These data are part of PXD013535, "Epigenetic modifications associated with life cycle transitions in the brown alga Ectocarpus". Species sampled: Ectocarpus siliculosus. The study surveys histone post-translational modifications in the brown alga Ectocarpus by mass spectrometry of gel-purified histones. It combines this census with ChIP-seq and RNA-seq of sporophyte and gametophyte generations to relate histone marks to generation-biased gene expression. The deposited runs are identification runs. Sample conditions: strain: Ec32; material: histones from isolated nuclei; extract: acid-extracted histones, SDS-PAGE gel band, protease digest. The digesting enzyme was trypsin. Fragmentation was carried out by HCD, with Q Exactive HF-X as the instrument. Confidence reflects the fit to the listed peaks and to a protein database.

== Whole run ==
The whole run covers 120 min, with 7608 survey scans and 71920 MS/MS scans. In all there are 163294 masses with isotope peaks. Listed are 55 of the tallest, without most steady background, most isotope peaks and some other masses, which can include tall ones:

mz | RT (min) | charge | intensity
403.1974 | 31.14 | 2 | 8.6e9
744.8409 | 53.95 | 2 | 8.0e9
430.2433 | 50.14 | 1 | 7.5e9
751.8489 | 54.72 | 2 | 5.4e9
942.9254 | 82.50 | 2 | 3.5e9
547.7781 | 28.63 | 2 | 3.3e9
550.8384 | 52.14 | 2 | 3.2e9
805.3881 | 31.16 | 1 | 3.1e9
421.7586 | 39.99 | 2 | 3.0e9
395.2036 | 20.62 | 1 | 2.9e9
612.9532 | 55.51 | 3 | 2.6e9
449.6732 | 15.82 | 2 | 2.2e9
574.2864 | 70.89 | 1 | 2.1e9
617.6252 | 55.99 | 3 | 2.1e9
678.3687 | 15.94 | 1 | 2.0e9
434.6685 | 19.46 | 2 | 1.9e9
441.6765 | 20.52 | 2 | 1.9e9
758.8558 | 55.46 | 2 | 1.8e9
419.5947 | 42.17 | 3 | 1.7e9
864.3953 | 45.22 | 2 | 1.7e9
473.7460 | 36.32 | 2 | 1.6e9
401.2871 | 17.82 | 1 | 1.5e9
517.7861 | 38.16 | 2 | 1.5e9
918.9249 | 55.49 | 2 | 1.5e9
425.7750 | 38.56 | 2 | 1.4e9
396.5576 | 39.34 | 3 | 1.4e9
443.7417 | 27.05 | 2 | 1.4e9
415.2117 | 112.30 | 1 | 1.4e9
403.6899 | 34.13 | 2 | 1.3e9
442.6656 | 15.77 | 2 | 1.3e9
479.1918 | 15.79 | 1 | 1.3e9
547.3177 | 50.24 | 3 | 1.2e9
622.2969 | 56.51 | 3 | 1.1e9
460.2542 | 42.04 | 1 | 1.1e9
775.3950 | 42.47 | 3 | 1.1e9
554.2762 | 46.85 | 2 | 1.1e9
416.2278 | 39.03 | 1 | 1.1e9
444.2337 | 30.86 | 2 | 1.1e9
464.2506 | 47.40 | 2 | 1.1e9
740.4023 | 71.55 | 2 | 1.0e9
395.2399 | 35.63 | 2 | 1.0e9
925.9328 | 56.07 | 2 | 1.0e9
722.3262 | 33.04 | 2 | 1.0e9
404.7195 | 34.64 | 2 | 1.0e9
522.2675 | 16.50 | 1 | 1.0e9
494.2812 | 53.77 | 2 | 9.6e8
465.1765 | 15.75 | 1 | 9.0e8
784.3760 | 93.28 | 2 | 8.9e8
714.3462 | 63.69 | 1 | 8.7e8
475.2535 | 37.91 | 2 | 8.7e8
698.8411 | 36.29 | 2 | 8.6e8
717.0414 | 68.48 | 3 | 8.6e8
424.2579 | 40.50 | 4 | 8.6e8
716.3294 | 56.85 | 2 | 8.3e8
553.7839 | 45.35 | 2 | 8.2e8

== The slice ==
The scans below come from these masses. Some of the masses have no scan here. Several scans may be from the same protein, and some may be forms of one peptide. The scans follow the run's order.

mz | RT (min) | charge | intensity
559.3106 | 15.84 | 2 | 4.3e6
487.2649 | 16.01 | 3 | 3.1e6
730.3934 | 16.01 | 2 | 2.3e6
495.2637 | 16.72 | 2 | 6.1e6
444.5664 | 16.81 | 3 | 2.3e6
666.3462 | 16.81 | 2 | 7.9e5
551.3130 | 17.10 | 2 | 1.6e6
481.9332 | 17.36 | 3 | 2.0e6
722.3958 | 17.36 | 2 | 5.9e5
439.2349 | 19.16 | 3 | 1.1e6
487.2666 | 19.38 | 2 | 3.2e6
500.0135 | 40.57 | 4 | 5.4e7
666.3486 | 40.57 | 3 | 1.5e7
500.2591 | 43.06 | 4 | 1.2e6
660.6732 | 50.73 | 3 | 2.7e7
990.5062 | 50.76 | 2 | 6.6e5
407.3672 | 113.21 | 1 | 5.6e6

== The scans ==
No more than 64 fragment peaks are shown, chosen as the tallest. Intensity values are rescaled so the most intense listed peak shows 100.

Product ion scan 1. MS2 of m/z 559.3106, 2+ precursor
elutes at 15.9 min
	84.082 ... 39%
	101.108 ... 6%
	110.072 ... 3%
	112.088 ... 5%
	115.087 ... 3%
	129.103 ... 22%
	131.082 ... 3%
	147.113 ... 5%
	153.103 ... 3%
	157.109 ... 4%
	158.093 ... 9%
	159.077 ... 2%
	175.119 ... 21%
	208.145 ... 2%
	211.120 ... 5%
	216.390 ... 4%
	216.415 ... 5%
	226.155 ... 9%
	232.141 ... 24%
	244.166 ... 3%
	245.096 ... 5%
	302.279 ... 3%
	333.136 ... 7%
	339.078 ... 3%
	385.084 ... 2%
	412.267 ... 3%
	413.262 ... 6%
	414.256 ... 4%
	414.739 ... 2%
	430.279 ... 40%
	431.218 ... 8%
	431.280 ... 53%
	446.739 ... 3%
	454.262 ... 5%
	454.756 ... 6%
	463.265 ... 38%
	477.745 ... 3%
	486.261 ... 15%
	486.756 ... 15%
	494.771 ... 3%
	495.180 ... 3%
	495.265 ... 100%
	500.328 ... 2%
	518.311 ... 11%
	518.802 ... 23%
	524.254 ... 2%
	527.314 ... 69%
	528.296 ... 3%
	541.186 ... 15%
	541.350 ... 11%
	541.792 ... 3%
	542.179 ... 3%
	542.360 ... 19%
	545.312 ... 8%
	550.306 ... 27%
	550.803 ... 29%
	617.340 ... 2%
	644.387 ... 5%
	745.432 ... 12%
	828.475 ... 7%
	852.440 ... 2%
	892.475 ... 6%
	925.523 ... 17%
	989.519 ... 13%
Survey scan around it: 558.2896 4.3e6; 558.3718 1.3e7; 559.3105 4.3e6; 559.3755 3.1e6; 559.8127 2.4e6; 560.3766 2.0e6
Peak labels:
y1 +K 147.113
y4 +AGR 431.280
y5 +N 545.312
y6 +V 644.387
y7 +T 745.432
y8 +M(+15.99) 892.475
y8^2+ 446.739
y9 +P 989.519
y9^2+ 495.265
b2 +KP 226.155
b9^2+ 486.261
y1-18 129.103
y4-18 413.262
y5-17 528.296
y8-64 828.475
y8-64^2+ 414.739
y9-64 925.523
y9-64^2+ 463.265
y9-17^2+ 486.756
b2-18 208.145
b9-17^2+ 477.745
a1 101.108
p-64^2+ 527.314
p-18^2+ 550.306
p-17^2+ 550.803
imm(K-17) 84.082
imm(R-17) 112.088
Top hit: KPM(+15.99)TVNAGRK [confident]

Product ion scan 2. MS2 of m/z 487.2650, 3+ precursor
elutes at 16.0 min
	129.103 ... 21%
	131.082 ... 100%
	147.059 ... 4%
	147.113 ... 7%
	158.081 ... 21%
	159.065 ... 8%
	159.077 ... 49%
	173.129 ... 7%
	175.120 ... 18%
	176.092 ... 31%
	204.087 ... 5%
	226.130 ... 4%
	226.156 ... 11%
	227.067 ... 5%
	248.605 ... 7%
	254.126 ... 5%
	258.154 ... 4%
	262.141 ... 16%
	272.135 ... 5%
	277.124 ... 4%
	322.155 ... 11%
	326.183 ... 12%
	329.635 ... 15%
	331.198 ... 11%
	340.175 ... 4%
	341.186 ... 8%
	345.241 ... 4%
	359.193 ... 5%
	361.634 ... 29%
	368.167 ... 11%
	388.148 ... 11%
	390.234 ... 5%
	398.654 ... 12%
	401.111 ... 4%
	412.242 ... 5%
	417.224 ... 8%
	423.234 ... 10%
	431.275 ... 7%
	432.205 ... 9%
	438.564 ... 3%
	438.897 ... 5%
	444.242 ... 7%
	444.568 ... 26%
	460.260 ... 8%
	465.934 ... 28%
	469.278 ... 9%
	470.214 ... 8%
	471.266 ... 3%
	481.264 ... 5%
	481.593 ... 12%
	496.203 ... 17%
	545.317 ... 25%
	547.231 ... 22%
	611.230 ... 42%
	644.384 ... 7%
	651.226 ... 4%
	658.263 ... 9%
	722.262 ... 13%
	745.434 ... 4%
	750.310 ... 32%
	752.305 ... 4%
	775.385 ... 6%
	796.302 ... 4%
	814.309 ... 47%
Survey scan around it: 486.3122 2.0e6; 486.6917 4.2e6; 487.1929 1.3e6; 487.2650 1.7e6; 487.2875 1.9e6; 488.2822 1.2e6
Relative to scan 1, the neutral mass is about 342.17 Da heavier. The peaks in common include that scan's y1, y4, y5, y6 and y7.
Peak labels:
y1 +K 147.113
y4 +AGR 431.275
y5 +N 545.317
y6 +V 644.384
y7 +T 745.434
b4 471.266
y1-18 129.103
a2 159.077
p-64^3+ 465.934
p-18^3+ 481.264
p-17^3+ 481.593
Top hit: GERKPM(+15.99)TVNAGRK [probable]

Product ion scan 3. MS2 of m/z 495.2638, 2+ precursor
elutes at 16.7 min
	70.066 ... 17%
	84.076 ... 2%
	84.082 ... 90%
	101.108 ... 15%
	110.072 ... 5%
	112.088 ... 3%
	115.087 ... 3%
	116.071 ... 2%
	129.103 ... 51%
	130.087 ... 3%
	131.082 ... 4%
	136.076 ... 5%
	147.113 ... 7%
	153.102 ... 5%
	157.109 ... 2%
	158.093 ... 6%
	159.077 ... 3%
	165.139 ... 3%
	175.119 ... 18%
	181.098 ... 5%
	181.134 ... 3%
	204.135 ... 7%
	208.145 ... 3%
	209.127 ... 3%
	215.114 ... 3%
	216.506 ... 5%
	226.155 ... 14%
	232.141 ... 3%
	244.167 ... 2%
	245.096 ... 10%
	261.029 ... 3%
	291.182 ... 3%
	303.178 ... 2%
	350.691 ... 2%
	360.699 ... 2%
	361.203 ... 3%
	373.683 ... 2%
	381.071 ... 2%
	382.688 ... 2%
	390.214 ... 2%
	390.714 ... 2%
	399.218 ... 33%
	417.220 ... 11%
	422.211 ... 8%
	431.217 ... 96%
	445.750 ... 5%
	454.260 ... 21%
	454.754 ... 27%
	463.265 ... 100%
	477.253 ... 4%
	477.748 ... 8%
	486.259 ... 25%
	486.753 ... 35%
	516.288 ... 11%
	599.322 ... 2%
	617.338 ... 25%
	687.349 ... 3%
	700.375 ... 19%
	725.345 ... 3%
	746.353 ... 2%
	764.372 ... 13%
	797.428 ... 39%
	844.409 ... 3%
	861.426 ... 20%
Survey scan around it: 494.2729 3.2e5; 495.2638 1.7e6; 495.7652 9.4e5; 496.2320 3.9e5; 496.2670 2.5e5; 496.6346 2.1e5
Compared with scan 1, the neutral mass is about 128.09 Da lighter. Shared peaks include that scan's b2. Shifted by that mass: that scan's y4 to 303.178 (y3 here), y5 to 417.220 (y4 here), y6 to 516.288 (y5 here), y7 to 617.338 (y6 here), y8 to 764.372 (y7 here).
Peak labels:
y1 +R 175.119
y2 +G 232.141
y3 +A 303.178
y4 +N 417.220
y5 +V 516.288
y6 +T 617.338
y7 +M(+15.99) 764.372
y7^2+ 382.688
y8 +P 861.426
y8^2+ 431.217
b2 +KP 226.155
b6 687.349
y1-18 157.109
y1-17 158.093
y2-17 215.114
y6-18 599.322
y7-64 700.375
y7-64^2+ 350.691
y7-18^2+ 373.683
y8-64 797.428
y8-64^2+ 399.218
y8-18^2+ 422.211
b2-18 208.145
b2-17 209.127
a1 101.108
p-64^2+ 463.265
p-18^2+ 486.259
p-17^2+ 486.753
internal-PM(+15.99) 245.096
imm(P) 70.066
imm(K-17) 84.082
imm(R-17) 112.088
Top hit: KPM(+15.99)TVNAGR [confident]

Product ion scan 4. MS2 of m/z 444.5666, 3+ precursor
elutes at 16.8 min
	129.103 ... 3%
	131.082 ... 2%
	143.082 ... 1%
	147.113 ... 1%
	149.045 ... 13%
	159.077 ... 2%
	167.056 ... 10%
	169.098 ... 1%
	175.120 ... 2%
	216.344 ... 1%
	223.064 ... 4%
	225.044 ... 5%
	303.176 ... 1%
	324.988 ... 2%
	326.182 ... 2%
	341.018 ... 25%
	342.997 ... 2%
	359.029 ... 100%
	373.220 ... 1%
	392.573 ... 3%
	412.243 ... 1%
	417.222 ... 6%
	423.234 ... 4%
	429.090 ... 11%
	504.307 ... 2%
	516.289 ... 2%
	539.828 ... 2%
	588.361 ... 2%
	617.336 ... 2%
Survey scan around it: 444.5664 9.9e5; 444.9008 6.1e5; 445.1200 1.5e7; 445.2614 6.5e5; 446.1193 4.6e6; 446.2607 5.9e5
Relative to scan 2, the neutral mass is about 128.10 Da lighter. Moved by the same mass: scan 2's y4 to 303.176 (y3 here), y5 to 417.222 (y4 here), y6 to 516.289 (y5 here), y7 to 617.336 (y6 here).
Peak labels:
y1 +R 175.120
y3 +AG 303.176
y4 +N 417.222
y5 +V 516.289
y6 +T 617.336
a2 159.077
p-64^3+ 423.234
Top hit: GERKPM(+15.99)TVNAGR [probable]

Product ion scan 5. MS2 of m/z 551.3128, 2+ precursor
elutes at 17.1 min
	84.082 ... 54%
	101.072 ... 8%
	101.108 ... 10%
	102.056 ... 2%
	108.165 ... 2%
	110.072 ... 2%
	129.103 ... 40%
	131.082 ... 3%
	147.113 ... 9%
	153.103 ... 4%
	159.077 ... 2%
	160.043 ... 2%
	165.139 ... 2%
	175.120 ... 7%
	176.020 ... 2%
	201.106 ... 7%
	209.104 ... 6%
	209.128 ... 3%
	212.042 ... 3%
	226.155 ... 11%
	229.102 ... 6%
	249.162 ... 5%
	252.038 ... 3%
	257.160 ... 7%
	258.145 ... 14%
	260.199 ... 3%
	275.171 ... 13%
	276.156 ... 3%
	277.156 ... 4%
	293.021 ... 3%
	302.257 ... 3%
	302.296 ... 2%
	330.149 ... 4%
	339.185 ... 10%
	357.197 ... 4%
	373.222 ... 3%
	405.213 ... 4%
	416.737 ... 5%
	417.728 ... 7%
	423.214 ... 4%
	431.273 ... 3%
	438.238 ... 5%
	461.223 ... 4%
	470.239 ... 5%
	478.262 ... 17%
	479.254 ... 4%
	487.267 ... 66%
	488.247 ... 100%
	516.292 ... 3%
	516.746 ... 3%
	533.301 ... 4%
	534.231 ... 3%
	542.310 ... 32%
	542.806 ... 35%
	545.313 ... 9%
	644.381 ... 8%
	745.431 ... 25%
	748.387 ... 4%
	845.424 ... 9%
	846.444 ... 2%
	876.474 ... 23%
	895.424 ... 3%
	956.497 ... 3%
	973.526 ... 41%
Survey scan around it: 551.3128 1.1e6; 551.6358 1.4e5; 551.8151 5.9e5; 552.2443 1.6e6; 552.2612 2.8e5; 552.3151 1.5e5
Against scan 1, this peptide measures about 16.00 Da lighter. Shared peaks include scan 1's b2, y1, y4, y5, y6 and y7. Shifted by that mass, divided by the ion's charge: that scan's b9^2+ to 478.262, y8 to 876.474, y9 to 973.526, y9^2+ to 487.267.
Peak labels:
y1 +K 147.113
y4 +AGR 431.273
y5 +N 545.313
y6 +V 644.381
y7 +T 745.431
y7^2+ 373.222
y8 +M 876.474
y9 +P 973.526
y9^2+ 487.267
b2 +KP 226.155
b3 +M 357.197
b9^2+ 478.262
y1-18 129.103
y9-17 956.497
b2-17 209.128
b3-18 339.185
a1 101.108
p-18^2+ 542.310
p-17^2+ 542.806
internal-PM-28 201.106
internal-PM 229.102
internal-PMT 330.149
imm(K-17) 84.082
Top hit: KPMTVNAGRK [confident]

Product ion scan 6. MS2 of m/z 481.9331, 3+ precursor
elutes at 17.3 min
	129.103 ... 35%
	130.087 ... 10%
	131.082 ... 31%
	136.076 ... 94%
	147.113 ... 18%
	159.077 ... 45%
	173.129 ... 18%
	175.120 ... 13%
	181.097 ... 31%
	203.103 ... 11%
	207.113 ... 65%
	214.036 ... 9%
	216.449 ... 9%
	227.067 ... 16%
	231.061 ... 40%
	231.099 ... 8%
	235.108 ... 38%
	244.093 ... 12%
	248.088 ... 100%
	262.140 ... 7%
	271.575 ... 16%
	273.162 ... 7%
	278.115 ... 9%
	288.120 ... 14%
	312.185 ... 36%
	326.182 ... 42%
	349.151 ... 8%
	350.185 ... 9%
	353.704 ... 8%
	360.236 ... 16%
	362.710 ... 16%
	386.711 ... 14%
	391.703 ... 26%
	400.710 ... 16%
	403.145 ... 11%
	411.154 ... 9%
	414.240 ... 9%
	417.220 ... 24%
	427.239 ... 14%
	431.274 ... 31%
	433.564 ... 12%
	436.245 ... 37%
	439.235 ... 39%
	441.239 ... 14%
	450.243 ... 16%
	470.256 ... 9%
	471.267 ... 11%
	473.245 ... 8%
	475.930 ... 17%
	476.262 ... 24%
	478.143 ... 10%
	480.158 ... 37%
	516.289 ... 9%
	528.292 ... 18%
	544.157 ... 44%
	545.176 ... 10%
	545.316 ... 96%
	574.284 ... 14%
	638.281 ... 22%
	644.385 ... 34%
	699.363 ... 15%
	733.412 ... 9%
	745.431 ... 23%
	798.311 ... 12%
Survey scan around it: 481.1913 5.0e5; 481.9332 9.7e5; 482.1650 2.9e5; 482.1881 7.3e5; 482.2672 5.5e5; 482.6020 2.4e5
Relative to scan 2, this peptide measures about 16.00 Da lighter. Shared peaks include that scan's b4, y1, y4, y5, y6 and y7.
Peak labels:
y1 +K 147.113
y3 +GR 360.236
y4 +A 431.274
y5 +N 545.316
y5^2+ 273.162
y6 +V 644.385
y7 +T 745.431
b4 471.267
b6 +PM 699.363
b6^2+ 350.185
b7^2+ +T 400.710
b8^2+ +V 450.243
y1-18 129.103
y1-17 130.087
y5-17 528.292
b7-18^2+ 391.703
b8-18^2+ 441.239
a2 159.077
p-18^3+ 475.930
p-17^3+ 476.262
Top hit: GERKPMTVNAGRK [confident]

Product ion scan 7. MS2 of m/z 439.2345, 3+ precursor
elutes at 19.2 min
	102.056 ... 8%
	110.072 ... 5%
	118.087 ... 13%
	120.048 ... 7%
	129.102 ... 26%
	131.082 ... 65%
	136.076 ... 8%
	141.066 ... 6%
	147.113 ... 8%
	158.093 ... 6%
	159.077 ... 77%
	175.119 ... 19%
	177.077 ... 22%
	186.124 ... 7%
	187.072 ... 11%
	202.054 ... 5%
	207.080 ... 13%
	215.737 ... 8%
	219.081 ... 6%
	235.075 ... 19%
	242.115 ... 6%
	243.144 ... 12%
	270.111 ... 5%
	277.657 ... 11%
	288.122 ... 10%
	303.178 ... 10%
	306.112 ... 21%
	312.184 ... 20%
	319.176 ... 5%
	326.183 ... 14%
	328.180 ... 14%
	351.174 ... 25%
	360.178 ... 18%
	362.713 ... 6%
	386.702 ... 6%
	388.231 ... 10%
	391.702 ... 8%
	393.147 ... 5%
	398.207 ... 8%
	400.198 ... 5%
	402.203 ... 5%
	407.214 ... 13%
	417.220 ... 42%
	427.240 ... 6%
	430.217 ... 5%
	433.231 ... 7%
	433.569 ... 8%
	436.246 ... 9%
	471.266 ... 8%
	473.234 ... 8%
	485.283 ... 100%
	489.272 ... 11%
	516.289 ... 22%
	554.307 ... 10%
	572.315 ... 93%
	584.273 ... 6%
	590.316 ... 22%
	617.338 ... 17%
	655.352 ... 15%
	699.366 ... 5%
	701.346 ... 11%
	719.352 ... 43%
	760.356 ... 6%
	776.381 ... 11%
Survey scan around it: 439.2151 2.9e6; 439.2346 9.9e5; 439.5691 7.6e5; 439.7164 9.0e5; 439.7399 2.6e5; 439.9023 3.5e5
Compared with scan 4, the neutral mass is about 16.00 Da lighter. Shared peaks include that scan's y1, y3, y4, y5 and y6.
Peak labels:
y1 +R 175.119
y3 +AG 303.178
y4 +N 417.220
y5 +V 516.289
y6 +T 617.338
b2 +GE 187.072
b4 +RK 471.266
b6 +PM 699.366
y1-17 158.093
y4-17 400.198
b7-18^2+ 391.702
a2 159.077
p-18^3+ 433.231
imm(E) 102.056
p-18^3+ isotope 433.569
Top hit: GERKPMTVNAGR [confident]

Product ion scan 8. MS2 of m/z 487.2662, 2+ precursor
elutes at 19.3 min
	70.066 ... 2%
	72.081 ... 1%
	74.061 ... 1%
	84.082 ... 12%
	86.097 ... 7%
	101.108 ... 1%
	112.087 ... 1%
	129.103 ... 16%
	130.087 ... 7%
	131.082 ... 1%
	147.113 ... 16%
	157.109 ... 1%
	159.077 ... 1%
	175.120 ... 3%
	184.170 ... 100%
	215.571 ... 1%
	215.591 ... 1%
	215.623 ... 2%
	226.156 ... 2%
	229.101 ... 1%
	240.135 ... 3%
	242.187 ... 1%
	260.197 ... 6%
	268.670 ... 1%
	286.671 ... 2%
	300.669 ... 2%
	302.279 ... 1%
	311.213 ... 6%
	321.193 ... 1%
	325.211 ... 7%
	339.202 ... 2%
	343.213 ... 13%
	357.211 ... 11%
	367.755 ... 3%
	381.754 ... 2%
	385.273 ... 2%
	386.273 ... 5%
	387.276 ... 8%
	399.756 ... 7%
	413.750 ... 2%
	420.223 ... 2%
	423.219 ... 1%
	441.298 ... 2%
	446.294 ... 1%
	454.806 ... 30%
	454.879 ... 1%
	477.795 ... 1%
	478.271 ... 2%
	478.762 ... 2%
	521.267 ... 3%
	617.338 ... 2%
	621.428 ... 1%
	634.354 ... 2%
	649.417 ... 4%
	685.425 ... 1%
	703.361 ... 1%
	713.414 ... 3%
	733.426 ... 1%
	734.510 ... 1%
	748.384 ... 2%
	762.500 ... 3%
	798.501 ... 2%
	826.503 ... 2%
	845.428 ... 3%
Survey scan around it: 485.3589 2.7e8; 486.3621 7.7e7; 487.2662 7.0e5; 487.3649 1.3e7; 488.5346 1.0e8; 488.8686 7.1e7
Compared with scan 3, the neutral mass is about 16.00 Da lighter. The peaks in common include that scan's b2, y1 and y6. Shifted by that mass, divided by the ion's charge: scan 3's y7 to 748.384, y8 to 845.428, y8^2+ to 423.219.
Peak labels:
y1 +R 175.120
y6 617.338
y7 +M 748.384
y8 +P 845.428
y8^2+ 423.219
b2 +KP 226.156
y1-18 157.109
a1 101.108
p-17^2+ 478.762
imm(P) 70.066
imm(V) 72.081
imm(T) 74.061
imm(K-17) 84.082
imm(R-17) 112.087
Top hit: KPMTVNAGR [probable]

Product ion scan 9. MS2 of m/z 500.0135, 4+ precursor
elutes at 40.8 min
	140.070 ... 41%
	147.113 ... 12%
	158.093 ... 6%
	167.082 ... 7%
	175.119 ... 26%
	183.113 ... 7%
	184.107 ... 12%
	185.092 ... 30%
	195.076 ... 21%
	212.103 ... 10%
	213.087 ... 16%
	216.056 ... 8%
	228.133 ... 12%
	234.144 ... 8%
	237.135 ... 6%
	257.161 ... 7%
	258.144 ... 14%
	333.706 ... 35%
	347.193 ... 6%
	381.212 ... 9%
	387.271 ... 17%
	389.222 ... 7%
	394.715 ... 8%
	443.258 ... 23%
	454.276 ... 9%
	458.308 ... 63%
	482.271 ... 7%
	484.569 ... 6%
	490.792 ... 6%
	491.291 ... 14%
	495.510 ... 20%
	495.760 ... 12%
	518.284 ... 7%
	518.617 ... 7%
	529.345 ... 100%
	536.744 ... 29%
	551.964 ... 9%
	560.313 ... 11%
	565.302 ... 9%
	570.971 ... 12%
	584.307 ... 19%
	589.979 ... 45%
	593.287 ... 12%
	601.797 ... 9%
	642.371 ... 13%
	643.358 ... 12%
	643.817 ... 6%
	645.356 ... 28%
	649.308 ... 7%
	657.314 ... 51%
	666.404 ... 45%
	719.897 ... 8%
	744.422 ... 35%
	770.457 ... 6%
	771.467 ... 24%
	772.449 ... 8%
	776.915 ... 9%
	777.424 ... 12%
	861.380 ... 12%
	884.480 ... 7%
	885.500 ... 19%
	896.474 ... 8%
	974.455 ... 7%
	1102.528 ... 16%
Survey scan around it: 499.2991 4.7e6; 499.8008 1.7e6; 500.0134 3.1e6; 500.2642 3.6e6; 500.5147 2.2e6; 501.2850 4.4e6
Peak labels:
y1 +R 175.119
y3 +LV 387.271
y4 +A 458.308
y5 +A 529.345
y6 +H 666.404
y6^2+ 333.706
y8^2+ +LQ 454.276
y10^2+ +PD 560.313
y12^2+ +YR 719.897
y13^2+ +N 776.915
y13^3+ 518.284
y14^3+ +T 551.964
y15^3+ +G 570.971
y16^3+ +G 589.979
y1-17 158.093
y2-17 257.161
y7-17^2+ 389.222
b2-18 212.103
b2-17 213.087
b8-17 861.380
b10-18^2+ 536.744
b11-18^2+ 593.287
b12-18^2+ 657.314
p-18^4+ 495.510
p-17^4+ 495.760
internal-RPDL 482.271
y13^3+ isotope 518.617
Top hit: QTGGTNYRPDLQHAALVR [confident]

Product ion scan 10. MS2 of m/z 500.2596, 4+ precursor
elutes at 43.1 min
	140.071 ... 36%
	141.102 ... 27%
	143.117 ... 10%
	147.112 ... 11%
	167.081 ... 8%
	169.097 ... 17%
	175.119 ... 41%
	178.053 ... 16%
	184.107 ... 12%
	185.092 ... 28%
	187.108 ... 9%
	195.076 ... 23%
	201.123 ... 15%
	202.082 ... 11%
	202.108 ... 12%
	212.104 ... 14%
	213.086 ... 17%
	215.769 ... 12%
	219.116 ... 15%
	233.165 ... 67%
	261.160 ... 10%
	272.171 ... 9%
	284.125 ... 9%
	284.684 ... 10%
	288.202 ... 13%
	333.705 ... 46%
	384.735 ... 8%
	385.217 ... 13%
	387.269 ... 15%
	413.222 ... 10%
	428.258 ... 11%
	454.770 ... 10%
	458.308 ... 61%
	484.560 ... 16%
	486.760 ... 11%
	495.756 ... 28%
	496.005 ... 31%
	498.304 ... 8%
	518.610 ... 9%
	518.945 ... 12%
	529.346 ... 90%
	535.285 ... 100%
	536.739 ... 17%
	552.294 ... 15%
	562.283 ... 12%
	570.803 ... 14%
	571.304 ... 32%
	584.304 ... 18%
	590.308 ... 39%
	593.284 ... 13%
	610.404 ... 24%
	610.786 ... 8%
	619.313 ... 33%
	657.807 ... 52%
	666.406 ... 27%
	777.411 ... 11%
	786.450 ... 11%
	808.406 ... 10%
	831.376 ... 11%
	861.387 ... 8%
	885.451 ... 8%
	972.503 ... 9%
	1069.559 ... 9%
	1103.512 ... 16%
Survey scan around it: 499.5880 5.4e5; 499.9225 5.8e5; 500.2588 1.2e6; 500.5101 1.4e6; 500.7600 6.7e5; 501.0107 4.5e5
Relative to scan 9, this peptide measures about 0.98 Da heavier. Recurring here: scan 9's y1, y3, y4, y5, y6 and y6^2+. Shifted by that mass, divided by the ion's charge: that scan's y8^2+ to 454.770, y13^2+ to 777.411, y13^3+ to 518.610, y14^3+ to 552.294, y15^3+ to 571.304.
Peak labels:
y1 +R 175.119
y3 +LV 387.269
y4 +A 458.308
y5 +A 529.346
y6 +H 666.406
y6^2+ 333.705
y8^2+ +LQ(+0.98) 454.770
y13^2+ 777.411
y13^3+ 518.610
y14^3+ +T 552.294
y15^3+ +G 571.304
y16^3+ +G 590.308
b2-18 212.104
b2-17 213.086
b8-17 861.387
b10-18^2+ 536.739
b11-18^2+ 593.284
b12-18^2+ 657.807
p-18^4+ 495.756
p-17^4+ 496.005
y13^3+ isotope 518.945
Top hit: QTGGTNYRPDLQ(+0.98)HAALVR [likely]; alternatively QTGGTN(+0.98)YRPDLQHAALVR [unlikely]
The site of the modification is ambiguous.

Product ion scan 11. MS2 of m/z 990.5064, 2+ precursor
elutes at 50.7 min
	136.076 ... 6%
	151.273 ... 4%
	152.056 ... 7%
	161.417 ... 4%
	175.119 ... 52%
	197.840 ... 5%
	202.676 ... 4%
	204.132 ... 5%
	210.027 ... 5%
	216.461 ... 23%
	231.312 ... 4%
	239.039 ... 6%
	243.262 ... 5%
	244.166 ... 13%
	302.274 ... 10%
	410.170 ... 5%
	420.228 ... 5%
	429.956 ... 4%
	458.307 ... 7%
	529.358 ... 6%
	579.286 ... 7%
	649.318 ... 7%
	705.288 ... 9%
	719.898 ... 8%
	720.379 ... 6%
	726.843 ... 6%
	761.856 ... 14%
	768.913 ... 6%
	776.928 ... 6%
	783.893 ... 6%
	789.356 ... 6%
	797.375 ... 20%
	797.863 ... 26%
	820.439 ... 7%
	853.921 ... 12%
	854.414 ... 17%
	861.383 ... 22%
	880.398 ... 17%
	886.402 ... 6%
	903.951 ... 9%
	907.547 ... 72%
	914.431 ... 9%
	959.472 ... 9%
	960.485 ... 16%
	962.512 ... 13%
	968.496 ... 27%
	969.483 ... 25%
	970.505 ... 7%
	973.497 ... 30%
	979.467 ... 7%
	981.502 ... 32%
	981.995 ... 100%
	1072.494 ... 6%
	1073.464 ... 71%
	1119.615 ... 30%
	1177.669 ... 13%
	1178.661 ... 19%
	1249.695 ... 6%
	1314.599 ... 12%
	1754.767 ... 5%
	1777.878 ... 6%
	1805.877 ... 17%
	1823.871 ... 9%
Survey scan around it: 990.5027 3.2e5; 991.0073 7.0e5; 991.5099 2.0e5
Relative to scan 9, this peptide measures about 17.03 Da lighter. Shared peaks include that scan's y1, y4, y12^2+ and y13^2+.
Peak labels:
y1 +R 175.119
y4 +ALV 458.307
y8 907.547
y10 +PD 1119.615
y12^2+ +YR 719.898
y13^2+ +N 776.928
b7 705.288
b8 +R 861.383
b10 +PD 1073.464
b12 +LQ 1314.599
b14^2+ +HA 761.856
b15^2+ +A 797.375
b16^2+ +L 853.921
b17 +V 1805.877
b5-18 410.170
p-18^2+ 981.502
p-17^2+ 981.995
imm(Y) 136.076
Top hit: (-17.03)-QTGGTNYRPDLQHAALVR [confident]

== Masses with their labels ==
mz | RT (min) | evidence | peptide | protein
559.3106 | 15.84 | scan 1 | KPM(+15.99)TVNAGRK | 60S ribosomal protein L28, putative (D8LGI5)
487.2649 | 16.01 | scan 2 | GERKPM(+15.99)TVNAGRK | 60S ribosomal protein L28, putative (D8LGI5)
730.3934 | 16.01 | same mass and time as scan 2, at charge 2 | GERKPM(+15.99)TVNAGRK | 60S ribosomal protein L28, putative (D8LGI5)
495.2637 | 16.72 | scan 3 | KPM(+15.99)TVNAGR | 60S ribosomal protein L28, putative (D8LGI5)
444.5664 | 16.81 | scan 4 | GERKPM(+15.99)TVNAGR | 60S ribosomal protein L28, putative (D8LGI5)
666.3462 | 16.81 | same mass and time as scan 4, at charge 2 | GERKPM(+15.99)TVNAGR | 60S ribosomal protein L28, putative (D8LGI5)
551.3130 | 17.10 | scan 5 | KPMTVNAGRK | 60S ribosomal protein L28, putative (D8LGI5)
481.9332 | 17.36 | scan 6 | GERKPMTVNAGRK | 60S ribosomal protein L28, putative (D8LGI5)
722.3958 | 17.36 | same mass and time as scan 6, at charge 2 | GERKPMTVNAGRK | 60S ribosomal protein L28, putative (D8LGI5)
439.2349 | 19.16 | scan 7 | GERKPMTVNAGR | 60S ribosomal protein L28, putative (D8LGI5)
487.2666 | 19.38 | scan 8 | KPMTVNAGR | 60S ribosomal protein L28, putative (D8LGI5)
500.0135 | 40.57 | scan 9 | QTGGTNYRPDLQHAALVR | 60S ribosomal protein L28, putative (D8LGI5)
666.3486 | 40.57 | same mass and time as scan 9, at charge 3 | QTGGTNYRPDLQHAALVR | 60S ribosomal protein L28, putative (D8LGI5)
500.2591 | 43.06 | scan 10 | QTGGTNYRPDLQ(+0.98)HAALVR (site uncertain) | 60S ribosomal protein L28, putative (D8LGI5)
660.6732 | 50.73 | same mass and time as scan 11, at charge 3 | (-17.03)-QTGGTNYRPDLQHAALVR | 60S ribosomal protein L28, putative (D8LGI5)
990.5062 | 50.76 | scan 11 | (-17.03)-QTGGTNYRPDLQHAALVR | 60S ribosomal protein L28, putative (D8LGI5)
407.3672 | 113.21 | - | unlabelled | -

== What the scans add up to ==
- Scans 1, 2, 3, 4, 5, 6, 7, 8, 9, 10 and 11: 5 peptides of 60S ribosomal protein L28, putative (Esi_0168_0020, D8LGI5). These scans cover residues 109-126 and 139-151 of its 157 residues.